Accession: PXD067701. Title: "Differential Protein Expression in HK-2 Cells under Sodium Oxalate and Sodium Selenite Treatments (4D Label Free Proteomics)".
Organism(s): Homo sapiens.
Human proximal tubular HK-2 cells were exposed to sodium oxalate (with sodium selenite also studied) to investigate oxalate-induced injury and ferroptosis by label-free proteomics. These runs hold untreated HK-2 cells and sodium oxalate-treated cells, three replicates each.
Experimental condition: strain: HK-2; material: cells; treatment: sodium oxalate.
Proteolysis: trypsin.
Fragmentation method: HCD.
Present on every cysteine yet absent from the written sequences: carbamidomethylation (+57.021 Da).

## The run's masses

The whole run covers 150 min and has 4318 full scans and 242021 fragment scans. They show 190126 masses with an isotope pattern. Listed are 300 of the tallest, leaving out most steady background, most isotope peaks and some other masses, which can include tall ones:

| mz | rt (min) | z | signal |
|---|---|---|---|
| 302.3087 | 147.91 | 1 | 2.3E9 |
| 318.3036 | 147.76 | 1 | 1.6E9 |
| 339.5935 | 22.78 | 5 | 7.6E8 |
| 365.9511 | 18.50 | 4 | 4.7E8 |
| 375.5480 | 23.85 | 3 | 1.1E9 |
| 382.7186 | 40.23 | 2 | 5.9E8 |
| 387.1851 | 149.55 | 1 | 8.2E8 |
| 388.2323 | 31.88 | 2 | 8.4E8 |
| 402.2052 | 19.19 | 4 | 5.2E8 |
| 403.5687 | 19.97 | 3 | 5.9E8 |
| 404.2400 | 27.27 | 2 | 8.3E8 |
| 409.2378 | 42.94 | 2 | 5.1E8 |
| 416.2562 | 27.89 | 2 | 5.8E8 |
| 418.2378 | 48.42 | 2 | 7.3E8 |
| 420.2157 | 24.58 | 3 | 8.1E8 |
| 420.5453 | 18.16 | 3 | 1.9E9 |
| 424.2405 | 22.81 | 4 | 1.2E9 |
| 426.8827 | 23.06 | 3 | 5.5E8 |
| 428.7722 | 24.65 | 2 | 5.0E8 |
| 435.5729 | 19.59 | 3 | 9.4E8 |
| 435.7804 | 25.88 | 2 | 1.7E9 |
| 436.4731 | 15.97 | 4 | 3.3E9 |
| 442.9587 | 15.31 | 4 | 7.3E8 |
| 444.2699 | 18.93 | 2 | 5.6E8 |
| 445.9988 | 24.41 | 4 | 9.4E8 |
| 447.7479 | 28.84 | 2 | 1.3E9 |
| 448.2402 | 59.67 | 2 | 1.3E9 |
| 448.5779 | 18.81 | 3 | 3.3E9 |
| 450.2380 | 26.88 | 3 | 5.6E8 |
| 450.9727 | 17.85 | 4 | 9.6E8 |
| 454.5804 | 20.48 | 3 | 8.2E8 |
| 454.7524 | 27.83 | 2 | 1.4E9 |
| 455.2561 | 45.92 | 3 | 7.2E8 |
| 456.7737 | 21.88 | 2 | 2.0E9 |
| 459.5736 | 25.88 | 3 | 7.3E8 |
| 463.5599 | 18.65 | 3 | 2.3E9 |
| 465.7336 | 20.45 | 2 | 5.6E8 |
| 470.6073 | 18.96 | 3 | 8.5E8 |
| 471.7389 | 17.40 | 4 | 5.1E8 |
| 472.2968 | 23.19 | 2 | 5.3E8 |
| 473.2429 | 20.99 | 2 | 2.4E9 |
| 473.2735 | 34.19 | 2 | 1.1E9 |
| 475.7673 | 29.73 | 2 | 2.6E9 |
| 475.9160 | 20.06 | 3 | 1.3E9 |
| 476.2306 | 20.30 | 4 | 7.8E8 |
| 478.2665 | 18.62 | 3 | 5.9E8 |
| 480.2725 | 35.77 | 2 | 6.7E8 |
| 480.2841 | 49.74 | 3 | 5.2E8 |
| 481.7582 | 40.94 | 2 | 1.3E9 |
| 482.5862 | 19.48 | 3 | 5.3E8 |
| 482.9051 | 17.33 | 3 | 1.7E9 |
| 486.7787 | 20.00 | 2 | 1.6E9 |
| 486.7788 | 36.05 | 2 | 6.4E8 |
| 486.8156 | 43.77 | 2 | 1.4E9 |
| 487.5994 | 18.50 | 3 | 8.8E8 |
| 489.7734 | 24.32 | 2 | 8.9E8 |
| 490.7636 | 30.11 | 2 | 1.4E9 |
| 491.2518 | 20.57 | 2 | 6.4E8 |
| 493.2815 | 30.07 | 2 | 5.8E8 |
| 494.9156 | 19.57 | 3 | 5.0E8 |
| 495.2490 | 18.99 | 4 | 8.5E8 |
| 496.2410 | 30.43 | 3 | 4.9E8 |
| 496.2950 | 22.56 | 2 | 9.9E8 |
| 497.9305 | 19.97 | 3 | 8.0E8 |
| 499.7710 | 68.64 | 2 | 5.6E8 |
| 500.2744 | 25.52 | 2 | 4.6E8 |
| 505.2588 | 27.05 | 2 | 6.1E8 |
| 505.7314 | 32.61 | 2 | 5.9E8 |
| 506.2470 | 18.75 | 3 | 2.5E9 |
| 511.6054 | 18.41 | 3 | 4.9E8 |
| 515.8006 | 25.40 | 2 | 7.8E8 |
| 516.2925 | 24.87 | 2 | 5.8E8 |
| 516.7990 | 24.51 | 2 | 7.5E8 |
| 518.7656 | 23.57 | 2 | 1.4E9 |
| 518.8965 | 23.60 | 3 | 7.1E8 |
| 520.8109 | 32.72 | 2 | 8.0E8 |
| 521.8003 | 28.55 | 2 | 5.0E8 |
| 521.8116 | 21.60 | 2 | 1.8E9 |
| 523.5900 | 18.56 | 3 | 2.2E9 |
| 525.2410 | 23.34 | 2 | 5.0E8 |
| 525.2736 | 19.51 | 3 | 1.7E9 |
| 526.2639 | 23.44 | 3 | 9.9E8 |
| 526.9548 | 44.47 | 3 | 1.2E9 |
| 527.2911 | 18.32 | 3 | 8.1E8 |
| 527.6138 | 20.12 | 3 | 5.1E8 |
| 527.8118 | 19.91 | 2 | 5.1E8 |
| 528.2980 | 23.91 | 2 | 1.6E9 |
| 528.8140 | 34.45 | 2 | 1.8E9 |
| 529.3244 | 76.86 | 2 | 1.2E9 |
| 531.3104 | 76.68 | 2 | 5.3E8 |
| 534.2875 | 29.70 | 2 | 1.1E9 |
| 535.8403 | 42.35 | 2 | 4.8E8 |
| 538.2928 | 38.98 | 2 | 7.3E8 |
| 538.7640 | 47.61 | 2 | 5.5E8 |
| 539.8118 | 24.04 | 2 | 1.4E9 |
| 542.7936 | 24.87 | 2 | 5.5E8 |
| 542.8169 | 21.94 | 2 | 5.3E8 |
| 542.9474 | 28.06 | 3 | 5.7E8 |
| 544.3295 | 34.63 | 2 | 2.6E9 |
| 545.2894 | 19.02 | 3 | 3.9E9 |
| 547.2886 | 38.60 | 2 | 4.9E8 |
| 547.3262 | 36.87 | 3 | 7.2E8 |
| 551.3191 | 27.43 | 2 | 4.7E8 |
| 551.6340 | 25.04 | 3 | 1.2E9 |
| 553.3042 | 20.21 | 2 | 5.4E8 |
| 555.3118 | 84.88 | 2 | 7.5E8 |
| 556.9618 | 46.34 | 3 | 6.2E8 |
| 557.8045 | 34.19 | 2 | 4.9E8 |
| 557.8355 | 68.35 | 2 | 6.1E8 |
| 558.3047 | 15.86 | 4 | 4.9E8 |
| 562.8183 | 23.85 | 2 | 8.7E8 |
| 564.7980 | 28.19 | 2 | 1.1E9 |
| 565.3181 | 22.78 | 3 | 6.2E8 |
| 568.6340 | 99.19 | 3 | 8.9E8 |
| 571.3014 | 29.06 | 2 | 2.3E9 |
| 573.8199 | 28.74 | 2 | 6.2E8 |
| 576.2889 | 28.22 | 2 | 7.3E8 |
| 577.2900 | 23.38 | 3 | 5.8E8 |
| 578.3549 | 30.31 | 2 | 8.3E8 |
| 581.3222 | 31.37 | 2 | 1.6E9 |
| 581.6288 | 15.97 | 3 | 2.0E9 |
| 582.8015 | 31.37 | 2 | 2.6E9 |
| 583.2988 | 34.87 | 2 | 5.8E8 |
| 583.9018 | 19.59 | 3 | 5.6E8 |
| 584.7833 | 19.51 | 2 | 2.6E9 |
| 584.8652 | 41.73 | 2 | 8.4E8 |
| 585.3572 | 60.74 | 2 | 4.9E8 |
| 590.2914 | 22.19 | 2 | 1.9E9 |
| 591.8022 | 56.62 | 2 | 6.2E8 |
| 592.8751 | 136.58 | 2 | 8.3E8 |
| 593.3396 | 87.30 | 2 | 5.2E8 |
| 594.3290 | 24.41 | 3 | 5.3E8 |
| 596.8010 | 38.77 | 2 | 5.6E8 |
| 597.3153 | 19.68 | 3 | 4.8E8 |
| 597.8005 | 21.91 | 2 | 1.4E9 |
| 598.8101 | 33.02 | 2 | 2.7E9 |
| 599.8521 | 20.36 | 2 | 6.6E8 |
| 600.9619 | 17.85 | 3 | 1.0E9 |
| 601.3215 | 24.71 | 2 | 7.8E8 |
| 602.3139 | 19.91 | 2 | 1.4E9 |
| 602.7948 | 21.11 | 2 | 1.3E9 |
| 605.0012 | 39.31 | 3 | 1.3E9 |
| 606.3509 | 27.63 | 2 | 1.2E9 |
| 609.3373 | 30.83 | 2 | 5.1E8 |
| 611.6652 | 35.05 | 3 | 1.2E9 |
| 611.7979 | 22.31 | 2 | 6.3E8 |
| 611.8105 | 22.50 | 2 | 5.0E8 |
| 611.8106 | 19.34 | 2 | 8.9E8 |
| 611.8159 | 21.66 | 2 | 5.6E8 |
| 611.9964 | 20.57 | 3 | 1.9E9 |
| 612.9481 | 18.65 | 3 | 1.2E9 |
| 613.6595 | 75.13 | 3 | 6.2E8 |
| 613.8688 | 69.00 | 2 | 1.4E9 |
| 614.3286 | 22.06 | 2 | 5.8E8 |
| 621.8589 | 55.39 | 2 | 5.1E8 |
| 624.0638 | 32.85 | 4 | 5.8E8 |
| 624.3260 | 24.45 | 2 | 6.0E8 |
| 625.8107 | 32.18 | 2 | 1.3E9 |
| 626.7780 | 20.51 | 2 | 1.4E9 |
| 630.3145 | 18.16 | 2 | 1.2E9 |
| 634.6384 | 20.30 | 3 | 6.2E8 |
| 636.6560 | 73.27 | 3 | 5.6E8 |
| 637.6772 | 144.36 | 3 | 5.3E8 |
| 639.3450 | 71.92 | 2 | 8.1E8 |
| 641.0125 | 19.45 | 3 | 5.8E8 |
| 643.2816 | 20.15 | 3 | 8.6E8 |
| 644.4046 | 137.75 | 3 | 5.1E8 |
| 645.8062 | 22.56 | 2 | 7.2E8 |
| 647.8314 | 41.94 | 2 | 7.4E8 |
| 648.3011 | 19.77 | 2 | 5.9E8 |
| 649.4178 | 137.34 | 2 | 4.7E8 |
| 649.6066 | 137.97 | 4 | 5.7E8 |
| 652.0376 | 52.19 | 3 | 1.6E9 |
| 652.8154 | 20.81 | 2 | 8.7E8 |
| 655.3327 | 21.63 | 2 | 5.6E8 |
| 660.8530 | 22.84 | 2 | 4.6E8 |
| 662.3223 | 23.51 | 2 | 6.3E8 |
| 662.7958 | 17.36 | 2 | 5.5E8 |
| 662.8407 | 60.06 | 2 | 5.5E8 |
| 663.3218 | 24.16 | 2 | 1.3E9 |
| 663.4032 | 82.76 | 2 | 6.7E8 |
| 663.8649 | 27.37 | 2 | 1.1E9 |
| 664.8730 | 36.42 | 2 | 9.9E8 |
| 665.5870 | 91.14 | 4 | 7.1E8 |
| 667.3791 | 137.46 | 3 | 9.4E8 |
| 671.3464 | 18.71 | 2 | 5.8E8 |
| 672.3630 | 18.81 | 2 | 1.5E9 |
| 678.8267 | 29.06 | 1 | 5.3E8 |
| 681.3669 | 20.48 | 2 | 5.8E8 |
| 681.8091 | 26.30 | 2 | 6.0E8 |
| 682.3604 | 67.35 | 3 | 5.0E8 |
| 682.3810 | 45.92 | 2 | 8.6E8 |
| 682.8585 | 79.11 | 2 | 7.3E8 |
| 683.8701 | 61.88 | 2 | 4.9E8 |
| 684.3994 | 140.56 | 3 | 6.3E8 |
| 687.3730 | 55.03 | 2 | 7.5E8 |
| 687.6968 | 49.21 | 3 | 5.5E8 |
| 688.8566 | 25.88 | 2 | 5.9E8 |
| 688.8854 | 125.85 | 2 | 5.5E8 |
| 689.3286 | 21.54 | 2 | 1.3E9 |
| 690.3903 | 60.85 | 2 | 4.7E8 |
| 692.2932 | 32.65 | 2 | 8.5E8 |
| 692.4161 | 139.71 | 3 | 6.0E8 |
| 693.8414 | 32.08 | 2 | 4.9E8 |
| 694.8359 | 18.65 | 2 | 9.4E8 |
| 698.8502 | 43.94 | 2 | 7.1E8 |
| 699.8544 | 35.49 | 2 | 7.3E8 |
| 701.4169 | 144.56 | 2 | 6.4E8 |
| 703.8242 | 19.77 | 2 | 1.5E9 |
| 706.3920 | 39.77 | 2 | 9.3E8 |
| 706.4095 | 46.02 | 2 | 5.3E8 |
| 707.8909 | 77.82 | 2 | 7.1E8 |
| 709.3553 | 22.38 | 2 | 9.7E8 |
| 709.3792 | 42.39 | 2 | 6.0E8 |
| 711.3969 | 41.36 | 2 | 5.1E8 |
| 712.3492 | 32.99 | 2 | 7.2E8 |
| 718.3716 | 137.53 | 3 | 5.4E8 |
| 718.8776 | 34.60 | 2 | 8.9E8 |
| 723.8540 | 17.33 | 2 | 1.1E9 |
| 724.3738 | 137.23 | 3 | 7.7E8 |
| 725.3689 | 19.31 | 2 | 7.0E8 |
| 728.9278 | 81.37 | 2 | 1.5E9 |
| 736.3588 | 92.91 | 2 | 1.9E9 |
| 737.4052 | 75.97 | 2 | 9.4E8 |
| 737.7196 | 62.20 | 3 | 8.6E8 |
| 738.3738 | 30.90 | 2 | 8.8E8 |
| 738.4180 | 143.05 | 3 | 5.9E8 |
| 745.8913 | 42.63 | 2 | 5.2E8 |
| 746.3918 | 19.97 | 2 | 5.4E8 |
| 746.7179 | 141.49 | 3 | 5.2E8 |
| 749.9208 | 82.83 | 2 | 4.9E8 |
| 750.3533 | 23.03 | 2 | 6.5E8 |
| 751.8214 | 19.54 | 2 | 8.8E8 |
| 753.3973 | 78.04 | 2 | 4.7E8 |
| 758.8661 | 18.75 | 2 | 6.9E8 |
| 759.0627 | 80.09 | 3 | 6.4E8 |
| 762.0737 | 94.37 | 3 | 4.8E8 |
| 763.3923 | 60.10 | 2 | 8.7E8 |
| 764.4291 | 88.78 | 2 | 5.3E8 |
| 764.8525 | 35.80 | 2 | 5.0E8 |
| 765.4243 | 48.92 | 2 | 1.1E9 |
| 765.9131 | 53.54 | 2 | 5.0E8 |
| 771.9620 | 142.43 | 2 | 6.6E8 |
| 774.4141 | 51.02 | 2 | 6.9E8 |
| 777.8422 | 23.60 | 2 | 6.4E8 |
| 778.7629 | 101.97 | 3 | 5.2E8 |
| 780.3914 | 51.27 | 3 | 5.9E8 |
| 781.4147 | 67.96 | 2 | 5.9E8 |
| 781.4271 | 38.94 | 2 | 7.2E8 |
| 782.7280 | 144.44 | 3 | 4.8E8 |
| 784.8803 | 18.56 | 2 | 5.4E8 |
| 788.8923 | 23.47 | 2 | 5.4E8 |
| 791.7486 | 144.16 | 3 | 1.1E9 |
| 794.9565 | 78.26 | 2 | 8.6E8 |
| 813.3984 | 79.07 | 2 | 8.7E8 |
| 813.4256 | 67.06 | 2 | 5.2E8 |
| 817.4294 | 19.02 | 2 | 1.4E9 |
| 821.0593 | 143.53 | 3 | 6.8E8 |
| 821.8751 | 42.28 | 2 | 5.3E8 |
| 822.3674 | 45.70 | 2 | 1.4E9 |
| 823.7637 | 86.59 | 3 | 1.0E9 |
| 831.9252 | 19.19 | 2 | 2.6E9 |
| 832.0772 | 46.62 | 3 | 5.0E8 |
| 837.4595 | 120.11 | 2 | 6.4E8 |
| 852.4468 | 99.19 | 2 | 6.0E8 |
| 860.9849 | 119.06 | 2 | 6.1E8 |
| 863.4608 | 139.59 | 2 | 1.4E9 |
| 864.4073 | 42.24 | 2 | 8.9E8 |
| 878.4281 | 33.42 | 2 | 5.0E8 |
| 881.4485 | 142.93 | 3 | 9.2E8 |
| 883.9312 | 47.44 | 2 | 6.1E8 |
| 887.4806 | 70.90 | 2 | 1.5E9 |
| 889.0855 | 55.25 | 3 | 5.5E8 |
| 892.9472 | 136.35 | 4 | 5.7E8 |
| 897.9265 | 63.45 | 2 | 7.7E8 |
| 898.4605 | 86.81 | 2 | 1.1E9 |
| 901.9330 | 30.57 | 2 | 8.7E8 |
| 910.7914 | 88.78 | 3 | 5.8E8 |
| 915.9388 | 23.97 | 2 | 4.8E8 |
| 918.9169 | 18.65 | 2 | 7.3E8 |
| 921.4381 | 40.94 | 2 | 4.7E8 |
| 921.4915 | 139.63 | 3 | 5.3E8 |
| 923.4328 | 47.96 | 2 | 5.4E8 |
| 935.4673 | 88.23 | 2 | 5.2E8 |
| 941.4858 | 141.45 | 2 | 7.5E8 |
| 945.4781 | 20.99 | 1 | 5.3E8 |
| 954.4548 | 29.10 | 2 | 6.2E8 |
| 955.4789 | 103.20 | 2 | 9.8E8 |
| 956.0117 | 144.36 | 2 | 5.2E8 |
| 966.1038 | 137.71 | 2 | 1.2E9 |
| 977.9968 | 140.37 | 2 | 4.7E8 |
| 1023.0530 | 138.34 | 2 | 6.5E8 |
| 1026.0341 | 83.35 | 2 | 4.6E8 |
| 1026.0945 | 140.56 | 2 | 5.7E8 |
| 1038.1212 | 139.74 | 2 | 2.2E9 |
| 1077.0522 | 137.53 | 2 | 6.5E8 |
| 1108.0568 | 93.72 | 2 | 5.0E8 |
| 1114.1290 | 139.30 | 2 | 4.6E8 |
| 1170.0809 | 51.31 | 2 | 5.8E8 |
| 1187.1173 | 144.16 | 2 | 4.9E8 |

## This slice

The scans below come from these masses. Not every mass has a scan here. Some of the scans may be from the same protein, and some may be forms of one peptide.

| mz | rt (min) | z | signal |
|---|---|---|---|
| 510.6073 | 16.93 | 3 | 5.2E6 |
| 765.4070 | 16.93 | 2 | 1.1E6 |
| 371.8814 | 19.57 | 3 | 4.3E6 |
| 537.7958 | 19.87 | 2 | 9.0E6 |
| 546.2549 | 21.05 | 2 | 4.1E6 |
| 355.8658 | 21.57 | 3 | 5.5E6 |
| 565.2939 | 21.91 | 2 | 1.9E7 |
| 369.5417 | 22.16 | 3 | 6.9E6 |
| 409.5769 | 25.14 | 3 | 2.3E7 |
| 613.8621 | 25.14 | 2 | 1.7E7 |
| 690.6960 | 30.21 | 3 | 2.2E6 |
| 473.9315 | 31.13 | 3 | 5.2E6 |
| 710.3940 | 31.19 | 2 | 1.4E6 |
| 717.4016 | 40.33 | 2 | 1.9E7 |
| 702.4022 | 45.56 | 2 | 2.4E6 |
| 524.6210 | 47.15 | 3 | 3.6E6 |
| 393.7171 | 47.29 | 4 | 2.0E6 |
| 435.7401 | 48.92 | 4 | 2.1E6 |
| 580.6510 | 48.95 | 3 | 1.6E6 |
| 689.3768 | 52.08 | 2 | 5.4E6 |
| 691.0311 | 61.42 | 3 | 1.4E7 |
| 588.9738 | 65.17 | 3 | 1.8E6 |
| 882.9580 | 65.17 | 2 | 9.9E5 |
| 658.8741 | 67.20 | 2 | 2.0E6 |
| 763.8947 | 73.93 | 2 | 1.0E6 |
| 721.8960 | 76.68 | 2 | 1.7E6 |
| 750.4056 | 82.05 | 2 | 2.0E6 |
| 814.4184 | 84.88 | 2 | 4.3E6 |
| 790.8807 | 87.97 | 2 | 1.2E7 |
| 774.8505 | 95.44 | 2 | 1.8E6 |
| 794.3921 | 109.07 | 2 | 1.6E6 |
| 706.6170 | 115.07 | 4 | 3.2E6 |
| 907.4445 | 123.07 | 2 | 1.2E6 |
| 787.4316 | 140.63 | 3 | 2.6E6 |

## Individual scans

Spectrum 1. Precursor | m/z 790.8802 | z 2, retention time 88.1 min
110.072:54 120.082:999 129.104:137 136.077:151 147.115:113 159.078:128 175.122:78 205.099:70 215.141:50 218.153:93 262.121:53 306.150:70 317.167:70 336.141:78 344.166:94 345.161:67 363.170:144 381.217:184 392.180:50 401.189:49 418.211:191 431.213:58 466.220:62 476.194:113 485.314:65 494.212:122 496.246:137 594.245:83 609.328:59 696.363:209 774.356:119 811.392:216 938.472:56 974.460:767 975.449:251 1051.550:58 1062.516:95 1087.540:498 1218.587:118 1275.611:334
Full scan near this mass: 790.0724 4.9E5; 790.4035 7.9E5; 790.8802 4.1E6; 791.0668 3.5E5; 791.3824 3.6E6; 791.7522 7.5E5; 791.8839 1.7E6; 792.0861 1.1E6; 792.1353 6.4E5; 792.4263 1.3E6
Assignments: {"y1 +K": 147.115, "y2 +A": 218.153, "y3 +Y": 381.217, "y4 +D": 496.246, "y5 +L": 609.328, "y6 +S": 696.363, "y7 +D": 811.392, "y8 +Y": 974.460, "y9 +I": 1087.540, "y10 +M": 1218.587, "y11 +G": 1275.611, "b2 +TG": 159.078, "b3 +F": 306.150, "b4 +G": 363.170, "b5 +M": 494.212, "y1-18": 129.104, "b4-18": 345.161, "a5": 466.220, "internal GF": 205.099, "internal GFG": 262.121, "internal FGM": 336.141, "immonium F": 120.082, "immonium Y": 136.077}
Candidate sequences:
  TGFGMIYDSLDYAK, very strong, 99%
Protein: Small ribosomal subunit protein eS24 (RPS24, P62847)

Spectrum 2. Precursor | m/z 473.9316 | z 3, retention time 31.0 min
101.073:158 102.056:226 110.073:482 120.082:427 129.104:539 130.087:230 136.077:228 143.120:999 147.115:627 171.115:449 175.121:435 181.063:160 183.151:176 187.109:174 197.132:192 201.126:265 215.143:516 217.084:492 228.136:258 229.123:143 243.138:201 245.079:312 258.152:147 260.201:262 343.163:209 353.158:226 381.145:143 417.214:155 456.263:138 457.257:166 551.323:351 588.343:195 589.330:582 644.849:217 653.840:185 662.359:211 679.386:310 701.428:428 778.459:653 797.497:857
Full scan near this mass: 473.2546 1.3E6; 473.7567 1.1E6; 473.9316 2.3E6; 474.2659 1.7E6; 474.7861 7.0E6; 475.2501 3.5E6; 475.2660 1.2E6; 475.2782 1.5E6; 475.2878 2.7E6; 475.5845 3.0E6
Assignments: {"y1 +R": 175.121, "y7": 797.497, "y11^2": 589.330, "y12^2 +E": 653.840, "b2 +LE": 243.138, "y12-18^2": 644.849, "a2": 215.143, "immonium E": 102.056, "immonium H": 110.073}
Candidate sequences:
  LEAGDHPVELLAR, strong, 90%
Protein: SPARC (SPARC, P09486)

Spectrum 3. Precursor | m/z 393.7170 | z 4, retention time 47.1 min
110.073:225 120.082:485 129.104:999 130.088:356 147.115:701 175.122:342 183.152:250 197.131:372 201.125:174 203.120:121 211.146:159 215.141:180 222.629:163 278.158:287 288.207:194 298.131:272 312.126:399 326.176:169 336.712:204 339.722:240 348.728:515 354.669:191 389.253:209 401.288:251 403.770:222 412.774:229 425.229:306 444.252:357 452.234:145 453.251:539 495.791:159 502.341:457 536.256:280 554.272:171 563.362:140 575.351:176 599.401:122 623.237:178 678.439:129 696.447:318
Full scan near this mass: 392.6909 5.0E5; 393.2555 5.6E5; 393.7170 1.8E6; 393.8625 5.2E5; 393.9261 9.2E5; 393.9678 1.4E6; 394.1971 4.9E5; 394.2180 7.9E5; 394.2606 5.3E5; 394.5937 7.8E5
Assignments: {"y1 +K": 147.115, "y2 +M": 278.158, "y3 +F": 425.229, "y4 +E": 554.272, "b5": 452.234, "b9^2": 453.251, "y1-18": 129.104, "y1-17": 130.088, "y4-18": 536.256, "b9-18^2": 444.252, "internal PLD": 326.176, "immonium H": 110.073, "immonium F": 120.082}
Candidate sequences:
  SGHGLKPLDIEFMK, strong, 90%
Protein: Septin-7 (SEPTIN7, Q16181)

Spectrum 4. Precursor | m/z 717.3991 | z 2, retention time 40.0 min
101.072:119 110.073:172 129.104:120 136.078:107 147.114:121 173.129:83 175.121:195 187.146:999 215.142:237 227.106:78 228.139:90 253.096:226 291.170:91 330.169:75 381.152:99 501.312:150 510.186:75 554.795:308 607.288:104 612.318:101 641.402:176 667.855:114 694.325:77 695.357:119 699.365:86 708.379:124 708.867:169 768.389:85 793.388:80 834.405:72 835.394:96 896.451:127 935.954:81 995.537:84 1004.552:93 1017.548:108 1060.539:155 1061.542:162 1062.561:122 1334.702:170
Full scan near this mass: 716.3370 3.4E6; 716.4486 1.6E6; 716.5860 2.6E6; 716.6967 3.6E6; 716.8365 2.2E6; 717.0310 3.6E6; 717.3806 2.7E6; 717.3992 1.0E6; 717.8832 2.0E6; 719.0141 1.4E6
Assignments: {"y1 +K": 147.114, "y6": 641.402, "b2 +DH": 253.096, "b3 +Q": 381.152, "b4 +E": 510.186, "b6 +IA": 694.325, "b7 +V": 793.388, "b10 +PVA": 1060.539, "y1-18": 129.104, "precursor-18^2": 708.379, "precursor-17^2": 708.867, "immonium Q": 101.072, "immonium H": 110.073, "b10 isotope": 1061.542}
Candidate sequences:
  DHQEIAVPVANLK, very strong, 99%
Protein: Nucleoplasmin-3 (NPM3, O75607)

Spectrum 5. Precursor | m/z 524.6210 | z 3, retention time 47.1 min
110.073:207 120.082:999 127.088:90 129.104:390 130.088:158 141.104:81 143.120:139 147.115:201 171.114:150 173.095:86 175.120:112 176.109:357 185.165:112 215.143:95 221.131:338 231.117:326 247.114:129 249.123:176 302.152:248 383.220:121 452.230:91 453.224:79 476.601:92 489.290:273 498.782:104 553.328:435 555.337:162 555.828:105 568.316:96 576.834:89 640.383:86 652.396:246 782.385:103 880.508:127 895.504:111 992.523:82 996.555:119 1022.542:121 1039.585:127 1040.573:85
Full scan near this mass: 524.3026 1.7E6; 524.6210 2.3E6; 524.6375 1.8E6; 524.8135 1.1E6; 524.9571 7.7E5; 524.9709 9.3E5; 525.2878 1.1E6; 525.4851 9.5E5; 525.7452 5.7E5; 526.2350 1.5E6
Assignments: {"y1 +K": 147.115, "y6": 782.385, "y8 +PL": 992.523, "b5": 452.230, "y1-18": 129.104, "y1-17": 130.088, "immonium H": 110.073, "immonium F": 120.082}
Candidate sequences:
  SGHGLKPLDIEFMK, moderate, 70%
Protein: Septin-7 (SEPTIN7, Q16181), if the peptide is right

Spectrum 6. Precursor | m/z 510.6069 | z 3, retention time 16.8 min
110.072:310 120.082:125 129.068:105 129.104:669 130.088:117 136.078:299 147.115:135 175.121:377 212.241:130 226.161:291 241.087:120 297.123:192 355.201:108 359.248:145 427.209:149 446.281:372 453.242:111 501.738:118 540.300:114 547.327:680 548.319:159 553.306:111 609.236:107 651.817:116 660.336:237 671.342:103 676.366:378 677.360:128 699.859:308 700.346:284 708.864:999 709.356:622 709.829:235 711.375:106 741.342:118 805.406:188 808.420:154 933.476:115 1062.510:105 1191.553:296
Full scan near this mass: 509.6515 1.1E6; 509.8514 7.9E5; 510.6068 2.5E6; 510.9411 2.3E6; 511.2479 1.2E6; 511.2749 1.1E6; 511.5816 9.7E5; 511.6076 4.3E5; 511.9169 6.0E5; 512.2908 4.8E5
Assignments: {"y1 +R": 175.121, "y3 +AI": 359.248, "y4 +S": 446.281, "y5 +T": 547.327, "y6 +E": 676.366, "y7 +E": 805.406, "y8 +Q": 933.476, "y9 +E": 1062.510, "y10 +E": 1191.553, "y11^2 +K": 660.336, "y12^2 +P": 708.864, "y11-17^2": 651.817, "y12-18^2": 699.859, "y12-17^2": 700.346, "internal PKE": 355.201}
Candidate sequences:
  IPKEEQEETSAIR, very strong, 99%
Protein: Protein transport protein Sec24D (SEC24D, O94855)

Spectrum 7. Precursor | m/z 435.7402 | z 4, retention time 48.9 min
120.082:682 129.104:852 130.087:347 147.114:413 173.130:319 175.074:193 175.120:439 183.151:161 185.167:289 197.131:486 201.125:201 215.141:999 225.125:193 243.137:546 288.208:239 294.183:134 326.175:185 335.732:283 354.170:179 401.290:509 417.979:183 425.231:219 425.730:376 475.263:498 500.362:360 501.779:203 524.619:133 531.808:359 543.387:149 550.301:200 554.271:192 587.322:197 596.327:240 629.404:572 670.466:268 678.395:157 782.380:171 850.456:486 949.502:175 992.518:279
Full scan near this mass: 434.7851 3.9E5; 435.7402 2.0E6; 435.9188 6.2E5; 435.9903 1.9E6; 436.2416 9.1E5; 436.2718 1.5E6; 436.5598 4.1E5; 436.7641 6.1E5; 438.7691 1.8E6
Against scan 3, the neutral mass is about 168.09 Da heavier. The peaks in common include that scan's y1, y3 and y4.
Assignments: {"y1 +K": 147.114, "y3 +FM": 425.231, "y4 +E": 554.271, "y6 +DI": 782.380, "y8 +PL": 992.518, "y14^3": 524.619, "y15^4 +P": 417.979, "y1-18": 129.104, "y1-17": 130.087, "immonium F": 120.082}
Candidate sequences:
  APSGHGLKPLDIEFMK, strong, 90%
Protein: Septin-7 (SEPTIN7, Q16181)

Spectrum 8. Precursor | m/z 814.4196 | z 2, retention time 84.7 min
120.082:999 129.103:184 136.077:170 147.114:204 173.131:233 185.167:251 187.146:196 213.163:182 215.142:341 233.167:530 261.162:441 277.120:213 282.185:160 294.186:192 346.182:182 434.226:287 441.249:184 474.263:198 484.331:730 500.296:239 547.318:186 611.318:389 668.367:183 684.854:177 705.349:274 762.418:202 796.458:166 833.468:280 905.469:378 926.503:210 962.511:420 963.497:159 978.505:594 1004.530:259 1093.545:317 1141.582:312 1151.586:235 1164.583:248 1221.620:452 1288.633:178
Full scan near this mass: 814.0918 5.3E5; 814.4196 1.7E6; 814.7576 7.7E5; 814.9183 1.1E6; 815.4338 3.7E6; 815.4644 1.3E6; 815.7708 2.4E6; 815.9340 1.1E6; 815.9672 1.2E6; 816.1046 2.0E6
Assignments: {"y1 +K": 147.114, "y4 +PTE": 474.263, "y7 +SGS": 705.349, "y9 +TV": 905.469, "y10 +V": 1004.530, "y11 +F": 1151.586, "b2 +TL": 215.142, "b3 +M": 346.182, "y1-18": 129.103, "a2": 187.146, "immonium F": 120.082}
Candidate sequences:
  TLMMFVTVSGSPTEK, very strong, 99%
Protein: LRP chaperone MESD (MESD, Q14696)

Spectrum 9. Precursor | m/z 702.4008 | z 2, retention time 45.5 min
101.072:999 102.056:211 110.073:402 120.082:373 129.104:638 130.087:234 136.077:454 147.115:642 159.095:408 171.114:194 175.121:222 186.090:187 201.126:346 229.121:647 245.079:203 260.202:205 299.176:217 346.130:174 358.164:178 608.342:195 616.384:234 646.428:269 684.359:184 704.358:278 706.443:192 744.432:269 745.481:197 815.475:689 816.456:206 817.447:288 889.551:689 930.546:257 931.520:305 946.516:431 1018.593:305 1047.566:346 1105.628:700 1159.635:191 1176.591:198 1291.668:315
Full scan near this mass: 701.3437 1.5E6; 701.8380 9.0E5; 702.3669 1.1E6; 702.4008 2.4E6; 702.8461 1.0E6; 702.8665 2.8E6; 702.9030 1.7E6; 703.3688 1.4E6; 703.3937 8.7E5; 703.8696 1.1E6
Assignments: {"y1 +K": 147.115, "y6": 646.428, "y7 +V": 745.481, "y9 +GS": 889.551, "y10 +E": 1018.593, "y11 +S": 1105.628, "b2 +LG": 171.114, "b3 +Q": 299.176, "y1-18": 129.104, "y1-17": 130.087, "y12-18^2": 608.342, "immonium Q": 101.072, "immonium E": 102.056}
Candidate sequences:
  LGQSEGSVSLSLVK, strong, 90%
Protein: RNA exonuclease 4 (REXO4, Q9GZR2)

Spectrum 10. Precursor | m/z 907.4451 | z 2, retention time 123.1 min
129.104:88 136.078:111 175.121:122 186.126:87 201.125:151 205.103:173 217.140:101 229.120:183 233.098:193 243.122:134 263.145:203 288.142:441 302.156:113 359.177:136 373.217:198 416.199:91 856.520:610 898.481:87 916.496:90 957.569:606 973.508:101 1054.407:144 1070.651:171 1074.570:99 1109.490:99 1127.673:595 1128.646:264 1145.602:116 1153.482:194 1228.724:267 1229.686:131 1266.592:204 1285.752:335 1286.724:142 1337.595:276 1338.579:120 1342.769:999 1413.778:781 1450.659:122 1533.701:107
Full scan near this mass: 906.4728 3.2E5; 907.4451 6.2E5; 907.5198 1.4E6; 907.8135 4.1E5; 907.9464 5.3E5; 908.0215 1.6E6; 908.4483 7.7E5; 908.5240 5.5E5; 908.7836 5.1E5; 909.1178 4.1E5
Assignments: {"y2 +ML": 263.145, "b2 +VE": 229.120, "b9": 1054.407, "b10 +V": 1153.482, "b12 +LA": 1337.595, "b14-18": 1533.701, "a2": 201.125}
Candidate sequences:
  VEEEDDAEHVLALTML, strong, 90%
Protein: Nucleoplasmin-3 (NPM3, O75607)

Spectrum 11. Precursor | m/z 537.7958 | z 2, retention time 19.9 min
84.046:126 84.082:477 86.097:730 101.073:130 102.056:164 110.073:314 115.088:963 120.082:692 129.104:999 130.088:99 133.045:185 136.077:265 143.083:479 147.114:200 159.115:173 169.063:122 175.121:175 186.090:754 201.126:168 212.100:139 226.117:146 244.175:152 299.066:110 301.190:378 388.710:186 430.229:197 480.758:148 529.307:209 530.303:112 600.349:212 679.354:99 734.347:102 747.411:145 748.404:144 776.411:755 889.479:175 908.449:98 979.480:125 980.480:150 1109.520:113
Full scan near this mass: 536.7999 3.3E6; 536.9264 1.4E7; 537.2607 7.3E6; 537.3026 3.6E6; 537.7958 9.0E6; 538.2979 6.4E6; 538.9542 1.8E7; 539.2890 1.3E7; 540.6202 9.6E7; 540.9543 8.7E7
Assignments: {"y1 +R": 175.121, "y5": 679.354, "y6 +P": 776.411, "y6^2": 388.710, "y7 +L": 889.479, "b2 +AN": 186.090, "b2-17": 169.063, "immonium Q-17": 84.046, "immonium L/I": 86.097, "immonium Q": 101.073, "immonium Y": 136.077}
Candidate sequences:
  ANLPNQVYR, very strong, 98%
Protein: Septin-7 (SEPTIN7, Q16181)

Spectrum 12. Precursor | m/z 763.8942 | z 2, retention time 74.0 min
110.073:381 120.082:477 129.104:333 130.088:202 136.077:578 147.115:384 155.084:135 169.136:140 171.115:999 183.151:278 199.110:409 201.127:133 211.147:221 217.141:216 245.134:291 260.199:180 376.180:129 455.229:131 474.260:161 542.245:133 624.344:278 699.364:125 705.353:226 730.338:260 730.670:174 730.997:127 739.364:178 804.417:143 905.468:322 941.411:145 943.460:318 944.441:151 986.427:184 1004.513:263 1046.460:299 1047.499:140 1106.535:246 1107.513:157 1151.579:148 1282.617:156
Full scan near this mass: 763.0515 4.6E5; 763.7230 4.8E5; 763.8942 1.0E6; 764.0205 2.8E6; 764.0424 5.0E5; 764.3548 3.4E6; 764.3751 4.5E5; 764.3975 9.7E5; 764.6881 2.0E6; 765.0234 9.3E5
Relative to scan 8, the neutral mass is about 101.05 Da lighter. Shared peaks include that scan's y1, y4, y7, y9, y10 and y11. Shifted by that mass: scan 8's b3 to 245.134 (b2 here).
Assignments: {"y1 +K": 147.115, "y4 +PTE": 474.260, "y7 +SGS": 705.353, "y8 +V": 804.417, "y9 +T": 905.468, "y10 +V": 1004.513, "y11 +F": 1151.579, "y12 +M": 1282.617, "b2 +LM": 245.134, "b3 +M": 376.180, "y1-18": 129.104, "y1-17": 130.088, "a2": 217.141, "immonium F": 120.082}
Candidate sequences:
  LMMFVTVSGSPTEK, very strong, 99%
Protein: LRP chaperone MESD (MESD, Q14696)

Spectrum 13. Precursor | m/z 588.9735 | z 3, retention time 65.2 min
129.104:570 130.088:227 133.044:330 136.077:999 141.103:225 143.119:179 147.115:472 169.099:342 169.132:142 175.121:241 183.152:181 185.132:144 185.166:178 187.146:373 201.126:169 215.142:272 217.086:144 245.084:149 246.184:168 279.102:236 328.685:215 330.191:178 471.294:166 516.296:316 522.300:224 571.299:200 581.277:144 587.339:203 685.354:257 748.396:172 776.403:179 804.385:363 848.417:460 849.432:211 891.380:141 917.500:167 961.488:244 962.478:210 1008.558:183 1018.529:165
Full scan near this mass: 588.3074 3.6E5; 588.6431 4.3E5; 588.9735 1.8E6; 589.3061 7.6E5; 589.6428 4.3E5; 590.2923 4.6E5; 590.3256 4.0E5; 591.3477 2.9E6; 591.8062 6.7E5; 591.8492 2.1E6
Assignments: {"y1 +K": 147.115, "y2 +V": 246.184, "y4 +FE": 522.300, "y5 +Y": 685.354, "y6 +Y": 848.417, "y7 +I": 961.488, "y8 +G": 1018.529, "b5": 516.296, "b6 +A": 587.339, "b8 +CG": 804.385, "y1-18": 129.104, "y1-17": 130.088, "y9-17^2": 581.277, "b3-18": 330.191, "internal PA-28": 141.103, "internal PA": 169.099, "immonium C(cam)": 133.044, "immonium Y": 136.077}
Candidate sequences:
  HPIPAACGIYYFEVK, very strong, 99%
Protein: Ran-binding protein 9 (RANBP9, Q96S59) (or a close relative)

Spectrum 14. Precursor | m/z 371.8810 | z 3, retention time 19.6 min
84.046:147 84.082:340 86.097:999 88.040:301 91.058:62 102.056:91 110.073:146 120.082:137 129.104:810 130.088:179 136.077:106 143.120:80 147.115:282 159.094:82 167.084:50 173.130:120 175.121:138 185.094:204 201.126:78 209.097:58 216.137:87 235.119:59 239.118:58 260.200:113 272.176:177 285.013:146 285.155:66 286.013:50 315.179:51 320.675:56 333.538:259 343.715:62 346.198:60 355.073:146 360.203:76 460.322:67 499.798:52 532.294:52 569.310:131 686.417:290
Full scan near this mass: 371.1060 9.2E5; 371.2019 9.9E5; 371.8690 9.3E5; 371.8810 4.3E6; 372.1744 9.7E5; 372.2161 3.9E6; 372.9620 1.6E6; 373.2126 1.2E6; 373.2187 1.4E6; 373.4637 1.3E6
Assignments: {"y1 +K": 147.115, "y2 +L": 260.200, "y4 +SI": 460.322, "y6 +PE": 686.417, "y6^2": 343.715, "y7^3 +K": 272.176, "y9^3 +PS": 333.538, "y1-18": 129.104, "y1-17": 130.088, "a1": 88.040, "a2": 185.094, "immonium E-18": 84.046, "immonium K-17": 84.082, "immonium L/I": 86.097, "immonium E": 102.056}
Candidate sequences:
  DPSKPESILK, strong, 85%
Protein: LRP chaperone MESD (MESD, Q14696)

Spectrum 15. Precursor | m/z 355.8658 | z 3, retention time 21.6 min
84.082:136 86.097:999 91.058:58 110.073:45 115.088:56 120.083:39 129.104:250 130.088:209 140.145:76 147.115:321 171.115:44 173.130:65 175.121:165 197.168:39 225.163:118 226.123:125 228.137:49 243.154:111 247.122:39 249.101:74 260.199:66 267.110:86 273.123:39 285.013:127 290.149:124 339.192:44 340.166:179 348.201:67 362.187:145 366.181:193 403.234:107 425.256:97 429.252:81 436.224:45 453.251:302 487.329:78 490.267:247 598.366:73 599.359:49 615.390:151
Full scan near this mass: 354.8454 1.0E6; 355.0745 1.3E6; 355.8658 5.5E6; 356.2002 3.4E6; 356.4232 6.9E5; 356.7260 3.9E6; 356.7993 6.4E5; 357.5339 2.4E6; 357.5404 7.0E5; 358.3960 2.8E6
Assignments: {"y1 +R": 175.121, "y2 +D": 290.149, "y3 +L": 403.234, "y4 +S": 490.267, "b2 +EH": 267.110, "b3 +V": 366.181, "y2-17": 273.123, "b2-18": 249.101, "immonium L/I": 86.097, "immonium H": 110.073}
Candidate sequences:
  EHVPLSLDR, very strong, 99%
Protein: Proteasome subunit beta type-1 (PSMB1, P20618)

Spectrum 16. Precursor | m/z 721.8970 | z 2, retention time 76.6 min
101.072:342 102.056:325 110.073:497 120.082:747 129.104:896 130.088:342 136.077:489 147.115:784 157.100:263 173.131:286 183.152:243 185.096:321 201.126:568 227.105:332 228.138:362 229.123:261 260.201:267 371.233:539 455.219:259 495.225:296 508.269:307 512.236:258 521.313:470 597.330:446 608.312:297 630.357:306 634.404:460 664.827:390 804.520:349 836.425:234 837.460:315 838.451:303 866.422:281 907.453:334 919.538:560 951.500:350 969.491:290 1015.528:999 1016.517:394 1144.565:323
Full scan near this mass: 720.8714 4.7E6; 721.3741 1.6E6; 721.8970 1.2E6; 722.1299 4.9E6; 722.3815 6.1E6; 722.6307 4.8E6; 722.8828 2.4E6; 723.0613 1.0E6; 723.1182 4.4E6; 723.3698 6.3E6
Assignments: {"y1 +K": 147.115, "y2 +L": 260.201, "y8": 1015.528, "y8^2": 508.269, "b2 +IS": 201.126, "y1-18": 129.104, "y1-17": 130.088, "y3-17": 371.233, "a2": 173.131, "immonium Q": 101.072, "immonium E": 102.056}
Candidate sequences:
  ISLNPEQWSQLK, moderate, 80%
Protein: Activated RNA polymerase II transcriptional coactivator p15 (SUB1, P53999), if the peptide is right

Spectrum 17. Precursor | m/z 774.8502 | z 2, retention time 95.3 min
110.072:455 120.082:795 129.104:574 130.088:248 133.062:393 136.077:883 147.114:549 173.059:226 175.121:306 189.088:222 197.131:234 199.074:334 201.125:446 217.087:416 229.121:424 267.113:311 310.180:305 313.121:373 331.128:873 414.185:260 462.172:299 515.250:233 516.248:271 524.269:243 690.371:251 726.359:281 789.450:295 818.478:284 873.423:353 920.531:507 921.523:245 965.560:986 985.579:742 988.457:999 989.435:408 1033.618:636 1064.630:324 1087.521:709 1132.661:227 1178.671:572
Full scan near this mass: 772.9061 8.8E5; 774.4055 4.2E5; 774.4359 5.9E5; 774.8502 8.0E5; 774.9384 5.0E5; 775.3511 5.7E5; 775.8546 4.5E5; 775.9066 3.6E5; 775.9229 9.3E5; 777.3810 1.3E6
Assignments: {"y1 +K": 147.114, "y2 +Y": 310.180, "y4 +DV": 524.269, "y6 +AM": 726.359, "y7 +F": 873.423, "y8 +D": 988.457, "y9 +V": 1087.521, "b2 +DT": 217.087, "b3 +N": 331.128, "b4 +M": 462.172, "y1-18": 129.104, "y1-17": 130.088, "b2-18": 199.074, "b3-18": 313.121, "a2": 189.088, "immonium F": 120.082, "immonium Y": 136.077}
Candidate sequences:
  DTNMVDFAMDVYK, very strong, 99%
Protein: Eukaryotic translation initiation factor 3 subunit E (EIF3E, P60228)

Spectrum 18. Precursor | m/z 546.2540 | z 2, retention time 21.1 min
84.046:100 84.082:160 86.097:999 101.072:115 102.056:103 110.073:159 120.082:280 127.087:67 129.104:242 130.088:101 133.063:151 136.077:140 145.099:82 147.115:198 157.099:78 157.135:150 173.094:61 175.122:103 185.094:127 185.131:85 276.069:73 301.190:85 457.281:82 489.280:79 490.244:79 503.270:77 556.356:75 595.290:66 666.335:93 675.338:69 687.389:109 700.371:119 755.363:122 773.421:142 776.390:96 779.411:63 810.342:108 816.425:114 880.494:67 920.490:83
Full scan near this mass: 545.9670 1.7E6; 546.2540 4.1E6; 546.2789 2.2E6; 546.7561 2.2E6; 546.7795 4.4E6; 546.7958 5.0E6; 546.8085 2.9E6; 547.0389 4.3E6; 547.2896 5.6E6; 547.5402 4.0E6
Assignments: {"y1 +K": 147.115, "y3 +GP": 301.190, "y5 +GV": 457.281, "y6 +V": 556.356, "y7 +M": 687.389, "y8 +E": 816.425, "b2 +DC": 276.069, "y1-18": 129.104, "y1-17": 130.088, "immonium E-18": 84.046, "immonium K-17": 84.082, "immonium E": 102.056}
Candidate sequences:
  DCEMVGVGPK, very strong, 99%
Protein: RNA exonuclease 4 (REXO4, Q9GZR2)

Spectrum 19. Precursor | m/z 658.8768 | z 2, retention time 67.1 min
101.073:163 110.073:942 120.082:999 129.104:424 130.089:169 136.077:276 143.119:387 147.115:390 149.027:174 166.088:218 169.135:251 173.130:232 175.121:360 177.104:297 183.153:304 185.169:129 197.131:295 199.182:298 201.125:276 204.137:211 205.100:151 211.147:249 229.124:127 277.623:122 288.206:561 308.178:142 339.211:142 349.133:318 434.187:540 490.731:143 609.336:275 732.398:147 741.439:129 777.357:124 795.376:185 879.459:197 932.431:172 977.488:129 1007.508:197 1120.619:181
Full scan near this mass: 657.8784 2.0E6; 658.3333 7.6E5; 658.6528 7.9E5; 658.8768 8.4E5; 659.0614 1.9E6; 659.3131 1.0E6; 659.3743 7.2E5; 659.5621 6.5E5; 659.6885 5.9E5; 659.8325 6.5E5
Assignments: {"y1 +K": 147.115, "y2 +G": 204.137, "y7": 732.398, "y10 +LQF": 1120.619, "y11^2 +P": 609.336, "b2 +VP": 197.131, "y1-18": 129.104, "y1-17": 130.089, "a2": 169.135, "immonium Q": 101.073, "immonium F": 120.082}
Candidate sequences:
  VPLQFDINSVGK, very strong, 99%
Protein: UAP56-interacting factor (FYTTD1, Q96QD9)

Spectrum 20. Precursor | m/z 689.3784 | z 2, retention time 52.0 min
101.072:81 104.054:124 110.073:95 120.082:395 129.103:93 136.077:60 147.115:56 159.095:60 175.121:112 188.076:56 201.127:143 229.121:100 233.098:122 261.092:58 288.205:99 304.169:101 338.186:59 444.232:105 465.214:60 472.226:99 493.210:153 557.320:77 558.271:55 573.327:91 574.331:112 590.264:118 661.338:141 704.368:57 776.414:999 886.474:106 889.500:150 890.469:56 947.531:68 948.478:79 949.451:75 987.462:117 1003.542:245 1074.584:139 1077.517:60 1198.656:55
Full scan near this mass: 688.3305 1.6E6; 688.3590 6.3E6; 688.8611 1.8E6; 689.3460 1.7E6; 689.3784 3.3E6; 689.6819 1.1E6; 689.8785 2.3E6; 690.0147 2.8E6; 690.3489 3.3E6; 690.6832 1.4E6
Assignments: {"y1 +R": 175.121, "y2 +Y": 338.186, "y6": 776.414, "y7 +L": 889.500, "y8 +N": 1003.542, "y9 +A": 1074.584, "b3 +VGF": 304.169, "b5-17": 472.226, "a2": 129.103, "immonium Q": 101.072, "immonium F": 120.082, "immonium Y": 136.077}
Candidate sequences:
  VGFANLPNQVYR, very strong, 99%
Protein: Septin-7 (SEPTIN7, Q16181)

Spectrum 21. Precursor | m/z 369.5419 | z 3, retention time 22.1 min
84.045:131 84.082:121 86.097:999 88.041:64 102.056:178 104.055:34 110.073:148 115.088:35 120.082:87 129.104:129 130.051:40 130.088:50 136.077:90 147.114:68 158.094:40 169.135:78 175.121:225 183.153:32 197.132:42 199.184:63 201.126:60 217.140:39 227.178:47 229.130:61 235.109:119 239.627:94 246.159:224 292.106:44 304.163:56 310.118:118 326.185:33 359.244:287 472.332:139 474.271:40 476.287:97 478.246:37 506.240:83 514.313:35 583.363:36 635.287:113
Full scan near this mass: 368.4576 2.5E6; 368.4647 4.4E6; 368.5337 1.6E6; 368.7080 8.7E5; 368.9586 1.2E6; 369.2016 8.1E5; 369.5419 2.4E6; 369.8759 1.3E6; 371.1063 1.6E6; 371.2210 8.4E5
Assignments: {"y1 +R": 175.121, "y2 +A": 246.159, "y3 +L": 359.244, "y4 +L": 472.332, "b3 +GDH": 310.118, "b5 +PV": 506.240, "b6 +E": 635.287, "y1-17": 158.094, "y2-17": 229.130, "y5-18": 583.363, "b3-18": 292.106, "a5": 478.246, "internal PV-28": 169.135, "internal PV": 197.132, "internal LL-28": 199.184, "internal LL": 227.178, "immonium E-18": 84.045, "immonium L/I": 86.097, "immonium D": 88.041, "immonium E": 102.056, "immonium H": 110.073}
Candidate sequences:
  GDHPVELLAR, very strong, 99%
Protein: SPARC (SPARC, P09486)

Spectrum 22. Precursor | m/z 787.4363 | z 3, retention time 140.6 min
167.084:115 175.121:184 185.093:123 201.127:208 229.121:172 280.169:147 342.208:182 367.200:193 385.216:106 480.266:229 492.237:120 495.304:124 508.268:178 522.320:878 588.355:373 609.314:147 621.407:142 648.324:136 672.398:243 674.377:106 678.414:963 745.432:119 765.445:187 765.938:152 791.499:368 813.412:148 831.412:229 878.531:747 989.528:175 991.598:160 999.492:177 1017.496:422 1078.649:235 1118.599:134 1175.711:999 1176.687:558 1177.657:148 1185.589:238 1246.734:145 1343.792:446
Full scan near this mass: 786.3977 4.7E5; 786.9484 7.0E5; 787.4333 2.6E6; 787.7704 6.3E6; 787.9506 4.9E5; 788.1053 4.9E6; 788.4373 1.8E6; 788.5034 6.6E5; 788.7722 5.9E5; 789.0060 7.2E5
Assignments: {"y1 +R": 175.121, "y4 +PLH": 522.320, "y6 +GV": 678.414, "y7 +L": 791.499, "y8 +S": 878.531, "y10 +SL": 1078.649, "y11 +P": 1175.711, "y11^2": 588.355, "y12 +A": 1246.734, "y13 +P": 1343.792, "y13^2": 672.398, "y14^2 +W": 765.445, "b7": 831.412, "b8 +W": 1017.496, "b10 +PA": 1185.589, "b4-18": 508.268, "b5-18": 609.314, "b7-18": 813.412, "b8-18": 999.492, "internal PS-18": 167.084, "internal PS": 185.093, "internal SL": 201.127, "internal PSLS": 385.216}
Candidate sequences:
  EPLWTGFWPAPSLSLGVPLHR, very strong, 99%
Protein: RUS family member 1 (RUSF1, Q96GQ5)

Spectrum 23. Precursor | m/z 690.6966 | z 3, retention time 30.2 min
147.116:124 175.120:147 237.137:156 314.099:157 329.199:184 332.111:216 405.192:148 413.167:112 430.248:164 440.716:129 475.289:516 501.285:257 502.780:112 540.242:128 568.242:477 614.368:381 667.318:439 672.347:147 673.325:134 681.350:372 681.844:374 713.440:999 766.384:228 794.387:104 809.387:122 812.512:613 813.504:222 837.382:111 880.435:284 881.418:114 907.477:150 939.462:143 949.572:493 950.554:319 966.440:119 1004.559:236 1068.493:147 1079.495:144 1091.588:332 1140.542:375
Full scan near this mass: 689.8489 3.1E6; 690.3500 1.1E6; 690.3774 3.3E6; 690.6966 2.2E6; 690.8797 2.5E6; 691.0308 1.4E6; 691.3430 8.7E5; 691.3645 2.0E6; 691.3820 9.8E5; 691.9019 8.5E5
Assignments: {"y1 +K": 147.116, "y8": 1004.559, "y8^2": 502.780, "y9 +S": 1091.588, "b8": 809.387, "b8^2": 405.192, "b9 +A": 880.435, "b9^2": 440.716}
Candidate sequences:
  GHVVMGNNAVSPYQQVIEK, strong, 85%
Protein: Eukaryotic translation initiation factor 3 subunit E (EIF3E, P60228)

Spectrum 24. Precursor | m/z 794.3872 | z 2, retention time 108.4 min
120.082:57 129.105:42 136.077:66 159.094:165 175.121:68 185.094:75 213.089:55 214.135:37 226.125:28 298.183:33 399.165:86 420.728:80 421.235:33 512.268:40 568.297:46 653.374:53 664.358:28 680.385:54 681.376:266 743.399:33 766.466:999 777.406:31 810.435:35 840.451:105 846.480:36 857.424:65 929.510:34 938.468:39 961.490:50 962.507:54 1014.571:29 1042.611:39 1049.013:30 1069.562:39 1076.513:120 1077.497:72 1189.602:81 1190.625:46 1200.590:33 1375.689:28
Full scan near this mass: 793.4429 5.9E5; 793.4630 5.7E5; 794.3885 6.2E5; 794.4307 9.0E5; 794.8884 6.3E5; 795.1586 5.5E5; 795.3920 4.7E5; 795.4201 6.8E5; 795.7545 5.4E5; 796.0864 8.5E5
Assignments: {"y1 +R": 175.121, "y8": 961.490, "y9 +D": 1076.513, "y10 +L": 1189.602, "y11 +W": 1375.689, "b2 +DP": 213.089, "b3 +W": 399.165, "a2": 185.094, "immonium W": 159.094}
Candidate sequences:
  DPWLDDTAAWIER, strong, 90%
Protein: U4/U6.U5 tri-snRNP-associated protein 1 (SART1, O43290)

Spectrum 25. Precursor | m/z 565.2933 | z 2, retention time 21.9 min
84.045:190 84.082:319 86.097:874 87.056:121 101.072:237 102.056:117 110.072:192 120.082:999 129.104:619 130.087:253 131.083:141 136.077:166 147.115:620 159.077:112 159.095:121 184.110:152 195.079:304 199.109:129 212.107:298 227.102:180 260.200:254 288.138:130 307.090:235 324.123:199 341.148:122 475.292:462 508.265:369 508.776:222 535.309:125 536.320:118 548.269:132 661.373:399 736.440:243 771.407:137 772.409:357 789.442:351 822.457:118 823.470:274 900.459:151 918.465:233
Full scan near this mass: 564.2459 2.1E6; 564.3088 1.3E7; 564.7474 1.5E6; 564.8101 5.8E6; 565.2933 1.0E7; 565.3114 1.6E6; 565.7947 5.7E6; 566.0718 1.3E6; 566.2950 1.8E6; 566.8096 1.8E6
Assignments: {"y1 +K": 147.115, "y2 +L": 260.200, "y4 +SQ": 475.292, "y5 +W": 661.373, "y6 +Q": 789.442, "y7 +E": 918.465, "y8^2 +P": 508.265, "b2 +NP": 212.107, "b3 +E": 341.148, "y1-18": 129.104, "y1-17": 130.087, "y6-18": 771.407, "y6-17": 772.409, "y7-18": 900.459, "b2-17": 195.079, "b3-17": 324.123, "a1": 87.056, "a2": 184.110, "immonium E-18": 84.045, "immonium K-17": 84.082, "immonium L/I": 86.097, "immonium Q": 101.072, "immonium E": 102.056, "immonium W": 159.095}
Candidate sequences:
  NPEQWSQLK, very strong, 99%
Protein: Activated RNA polymerase II transcriptional coactivator p15 (SUB1, P53999)

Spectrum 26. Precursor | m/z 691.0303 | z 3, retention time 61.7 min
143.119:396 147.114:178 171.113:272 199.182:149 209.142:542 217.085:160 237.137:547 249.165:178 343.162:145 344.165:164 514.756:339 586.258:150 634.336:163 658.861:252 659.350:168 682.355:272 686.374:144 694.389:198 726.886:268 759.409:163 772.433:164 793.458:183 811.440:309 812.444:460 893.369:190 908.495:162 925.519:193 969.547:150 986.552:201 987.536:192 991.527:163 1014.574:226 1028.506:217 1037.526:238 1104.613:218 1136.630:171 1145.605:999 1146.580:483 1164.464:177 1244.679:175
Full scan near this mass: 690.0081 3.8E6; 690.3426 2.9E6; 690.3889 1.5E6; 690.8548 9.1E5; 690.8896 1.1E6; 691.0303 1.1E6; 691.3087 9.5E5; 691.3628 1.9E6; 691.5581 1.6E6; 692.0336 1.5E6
Assignments: no ion series assigned
Candidate sequences: no reliable match

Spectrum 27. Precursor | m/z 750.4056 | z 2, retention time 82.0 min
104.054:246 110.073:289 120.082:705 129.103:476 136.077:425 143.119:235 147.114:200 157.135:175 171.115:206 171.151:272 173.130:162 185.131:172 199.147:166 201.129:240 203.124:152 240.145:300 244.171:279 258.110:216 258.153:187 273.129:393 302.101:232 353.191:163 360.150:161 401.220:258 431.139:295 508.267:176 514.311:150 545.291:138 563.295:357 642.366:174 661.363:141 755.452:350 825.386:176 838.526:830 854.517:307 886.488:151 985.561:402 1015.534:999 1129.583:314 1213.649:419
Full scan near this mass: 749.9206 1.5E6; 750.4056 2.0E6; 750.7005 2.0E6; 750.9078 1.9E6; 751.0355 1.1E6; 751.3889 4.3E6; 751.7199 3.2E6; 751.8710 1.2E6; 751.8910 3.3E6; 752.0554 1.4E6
Relative to scan 25, this peptide measures about 370.22 Da heavier. Shared peaks include that scan's y1, y5 and y8^2.
Assignments: {"y1 +K": 147.114, "y5": 661.363, "y8 +PEQ": 1015.534, "y8^2": 508.267, "y9 +N": 1129.583, "b2 +GI": 171.115, "y1-18": 129.103, "a2": 143.119}
Candidate sequences:
  GISLNPEQWSQLK, strong, 90%
Protein: Activated RNA polymerase II transcriptional coactivator p15 (SUB1, P53999)
Looks chimeric with: SSNPMMVLQLPER [z=2] - y3 401.220, y5 642.366, y6 755.452, y7 854.517, y8 985.561

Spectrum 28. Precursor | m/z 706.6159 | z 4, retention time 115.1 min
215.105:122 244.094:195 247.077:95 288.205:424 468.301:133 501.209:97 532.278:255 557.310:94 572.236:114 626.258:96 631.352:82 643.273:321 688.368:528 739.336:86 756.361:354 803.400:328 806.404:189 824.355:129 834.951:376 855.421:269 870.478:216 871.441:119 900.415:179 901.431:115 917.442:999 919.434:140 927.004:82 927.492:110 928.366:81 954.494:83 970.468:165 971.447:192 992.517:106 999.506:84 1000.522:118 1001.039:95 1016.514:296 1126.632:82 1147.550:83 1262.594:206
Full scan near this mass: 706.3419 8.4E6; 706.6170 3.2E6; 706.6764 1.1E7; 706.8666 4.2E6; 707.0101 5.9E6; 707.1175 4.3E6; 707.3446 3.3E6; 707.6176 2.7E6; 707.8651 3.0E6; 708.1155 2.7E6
Assignments: {"y8": 992.517, "y15^2": 834.951, "y16^2 +A": 870.478, "y17^2 +I": 927.004, "y18^2 +F": 1000.522, "b6": 824.355, "b5-18": 643.273}
Candidate sequences:
  VQCCLYFIAPSGHGLKPLDIEFMK, weak, 60%
Protein: Septin-7 (SEPTIN7, Q16181), if the peptide is right
Looks chimeric with: DQQEAALVDMVNDGVEDLR [z=3] - b2 244.094, y2 288.205, y4 532.278, b5 572.236, y6 688.368, b7 756.361, y7 803.400, y8 917.442, y9 1016.514, y10 1147.550

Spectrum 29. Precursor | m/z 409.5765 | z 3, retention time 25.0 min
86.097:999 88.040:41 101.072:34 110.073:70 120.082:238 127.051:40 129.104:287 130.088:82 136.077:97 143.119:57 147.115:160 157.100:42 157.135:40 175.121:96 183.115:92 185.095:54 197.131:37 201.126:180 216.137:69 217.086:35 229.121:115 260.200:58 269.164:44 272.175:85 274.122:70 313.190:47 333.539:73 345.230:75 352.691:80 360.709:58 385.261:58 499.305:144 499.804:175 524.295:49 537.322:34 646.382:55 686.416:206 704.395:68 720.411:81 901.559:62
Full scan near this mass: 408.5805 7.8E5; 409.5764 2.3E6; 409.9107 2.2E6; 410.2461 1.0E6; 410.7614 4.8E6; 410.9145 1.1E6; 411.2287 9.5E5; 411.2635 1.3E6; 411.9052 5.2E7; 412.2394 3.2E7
Relative to scan 14, the neutral mass is about 113.09 Da heavier. The peaks in common include scan 14's y1, y2, y6 and y9^3.
Assignments: {"y1 +K": 147.115, "y2 +L": 260.200, "y6": 686.416, "y9^2 +PSK": 499.804, "y9^3": 333.539, "b2 +ID": 229.121, "y1-18": 129.104, "y1-17": 130.088, "a2": 201.126, "internal PS-28": 157.100, "internal PS": 185.095, "internal SK": 216.137, "internal ES": 217.086, "internal PSK": 313.190, "immonium L/I": 86.097, "immonium D": 88.040}
Candidate sequences:
  IDPSKPESILK, strong, 90%
Protein: LRP chaperone MESD (MESD, Q14696)

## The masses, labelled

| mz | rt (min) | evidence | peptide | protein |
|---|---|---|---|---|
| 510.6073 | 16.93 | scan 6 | IPKEEQEETSAIR | SEC24D |
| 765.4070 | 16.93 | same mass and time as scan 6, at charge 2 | IPKEEQEETSAIR | SEC24D |
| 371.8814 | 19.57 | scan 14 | DPSKPESILK | MESD |
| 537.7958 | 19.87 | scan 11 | ANLPNQVYR | SEPTIN7 |
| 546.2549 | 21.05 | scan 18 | DCEMVGVGPK | REXO4 |
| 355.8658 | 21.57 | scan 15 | EHVPLSLDR | PSMB1 |
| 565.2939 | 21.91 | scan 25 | NPEQWSQLK | SUB1 |
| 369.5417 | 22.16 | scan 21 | GDHPVELLAR | SPARC |
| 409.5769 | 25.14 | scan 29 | IDPSKPESILK | MESD |
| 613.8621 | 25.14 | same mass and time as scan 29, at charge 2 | IDPSKPESILK | MESD |
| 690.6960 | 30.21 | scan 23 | GHVVMGNNAVSPYQQVIEK | EIF3E |
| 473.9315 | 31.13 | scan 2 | LEAGDHPVELLAR | SPARC |
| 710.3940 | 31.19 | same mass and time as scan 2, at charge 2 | LEAGDHPVELLAR | SPARC |
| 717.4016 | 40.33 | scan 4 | DHQEIAVPVANLK | NPM3 |
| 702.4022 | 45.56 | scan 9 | LGQSEGSVSLSLVK | REXO4 |
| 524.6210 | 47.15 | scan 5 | SGHGLKPLDIEFMK (uncertain) | SEPTIN7, if the peptide is right |
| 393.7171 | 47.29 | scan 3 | SGHGLKPLDIEFMK | SEPTIN7 |
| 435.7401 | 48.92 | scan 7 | APSGHGLKPLDIEFMK | SEPTIN7 |
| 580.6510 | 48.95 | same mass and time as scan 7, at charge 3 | APSGHGLKPLDIEFMK | SEPTIN7 |
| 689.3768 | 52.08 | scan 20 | VGFANLPNQVYR | SEPTIN7 |
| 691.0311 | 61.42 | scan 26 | unlabelled | - |
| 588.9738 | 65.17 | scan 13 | HPIPAACGIYYFEVK | RANBP9 (or a close relative) |
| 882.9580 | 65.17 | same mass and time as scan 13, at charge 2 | HPIPAACGIYYFEVK | RANBP9 (or a close relative) |
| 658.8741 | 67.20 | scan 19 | VPLQFDINSVGK | FYTTD1 |
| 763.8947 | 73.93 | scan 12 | LMMFVTVSGSPTEK | MESD |
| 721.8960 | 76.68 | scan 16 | ISLNPEQWSQLK (uncertain) | SUB1, if the peptide is right |
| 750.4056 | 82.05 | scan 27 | GISLNPEQWSQLK | SUB1 |
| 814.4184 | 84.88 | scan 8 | TLMMFVTVSGSPTEK | MESD |
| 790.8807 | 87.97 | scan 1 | TGFGMIYDSLDYAK | RPS24 |
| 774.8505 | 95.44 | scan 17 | DTNMVDFAMDVYK | EIF3E |
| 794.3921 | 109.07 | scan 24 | DPWLDDTAAWIER | SART1 |
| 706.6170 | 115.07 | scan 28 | VQCCLYFIAPSGHGLKPLDIEFMK (uncertain) | SEPTIN7, if the peptide is right |
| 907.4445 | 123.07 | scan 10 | VEEEDDAEHVLALTML | NPM3 |
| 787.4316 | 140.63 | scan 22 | EPLWTGFWPAPSLSLGVPLHR | RUSF1 |

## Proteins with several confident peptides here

- Scans 2 and 21: 2 peptides of SPARC (SPARC, P09486). These scans cover residues 206-218 of its 303 residues.
- Scans 3, 7, 11 and 20: 4 peptides of Septin-7 (SEPTIN7, Q16181). These scans cover residues 31-42 and 166-181 of its 437 residues. Scans 5 and 28 may belong here too.
- Scans 4 and 10: 2 peptides of Nucleoplasmin-3 (NPM3, O75607). These scans cover residues 54-69 and 90-102 of its 178 residues.
- Scans 8, 12, 14 and 29: 4 peptides of LRP chaperone MESD (MESD, Q14696). These scans cover residues 96-106 and 113-127 of its 234 residues.
- Scans 9 and 18: 2 peptides of RNA exonuclease 4 (REXO4, Q9GZR2). These scans cover residues 220-233 and 247-256 of its 422 residues.
- Scans 17 and 23: 2 peptides of Eukaryotic translation initiation factor 3 subunit E (EIF3E, P60228). These scans cover residues 47-59 and 389-407 of its 445 residues.
- Scans 25 and 27: 2 peptides of Activated RNA polymerase II transcriptional coactivator p15 (SUB1, P53999). These scans cover residues 102-114 of its 127 residues. Scan 16 may belong here too.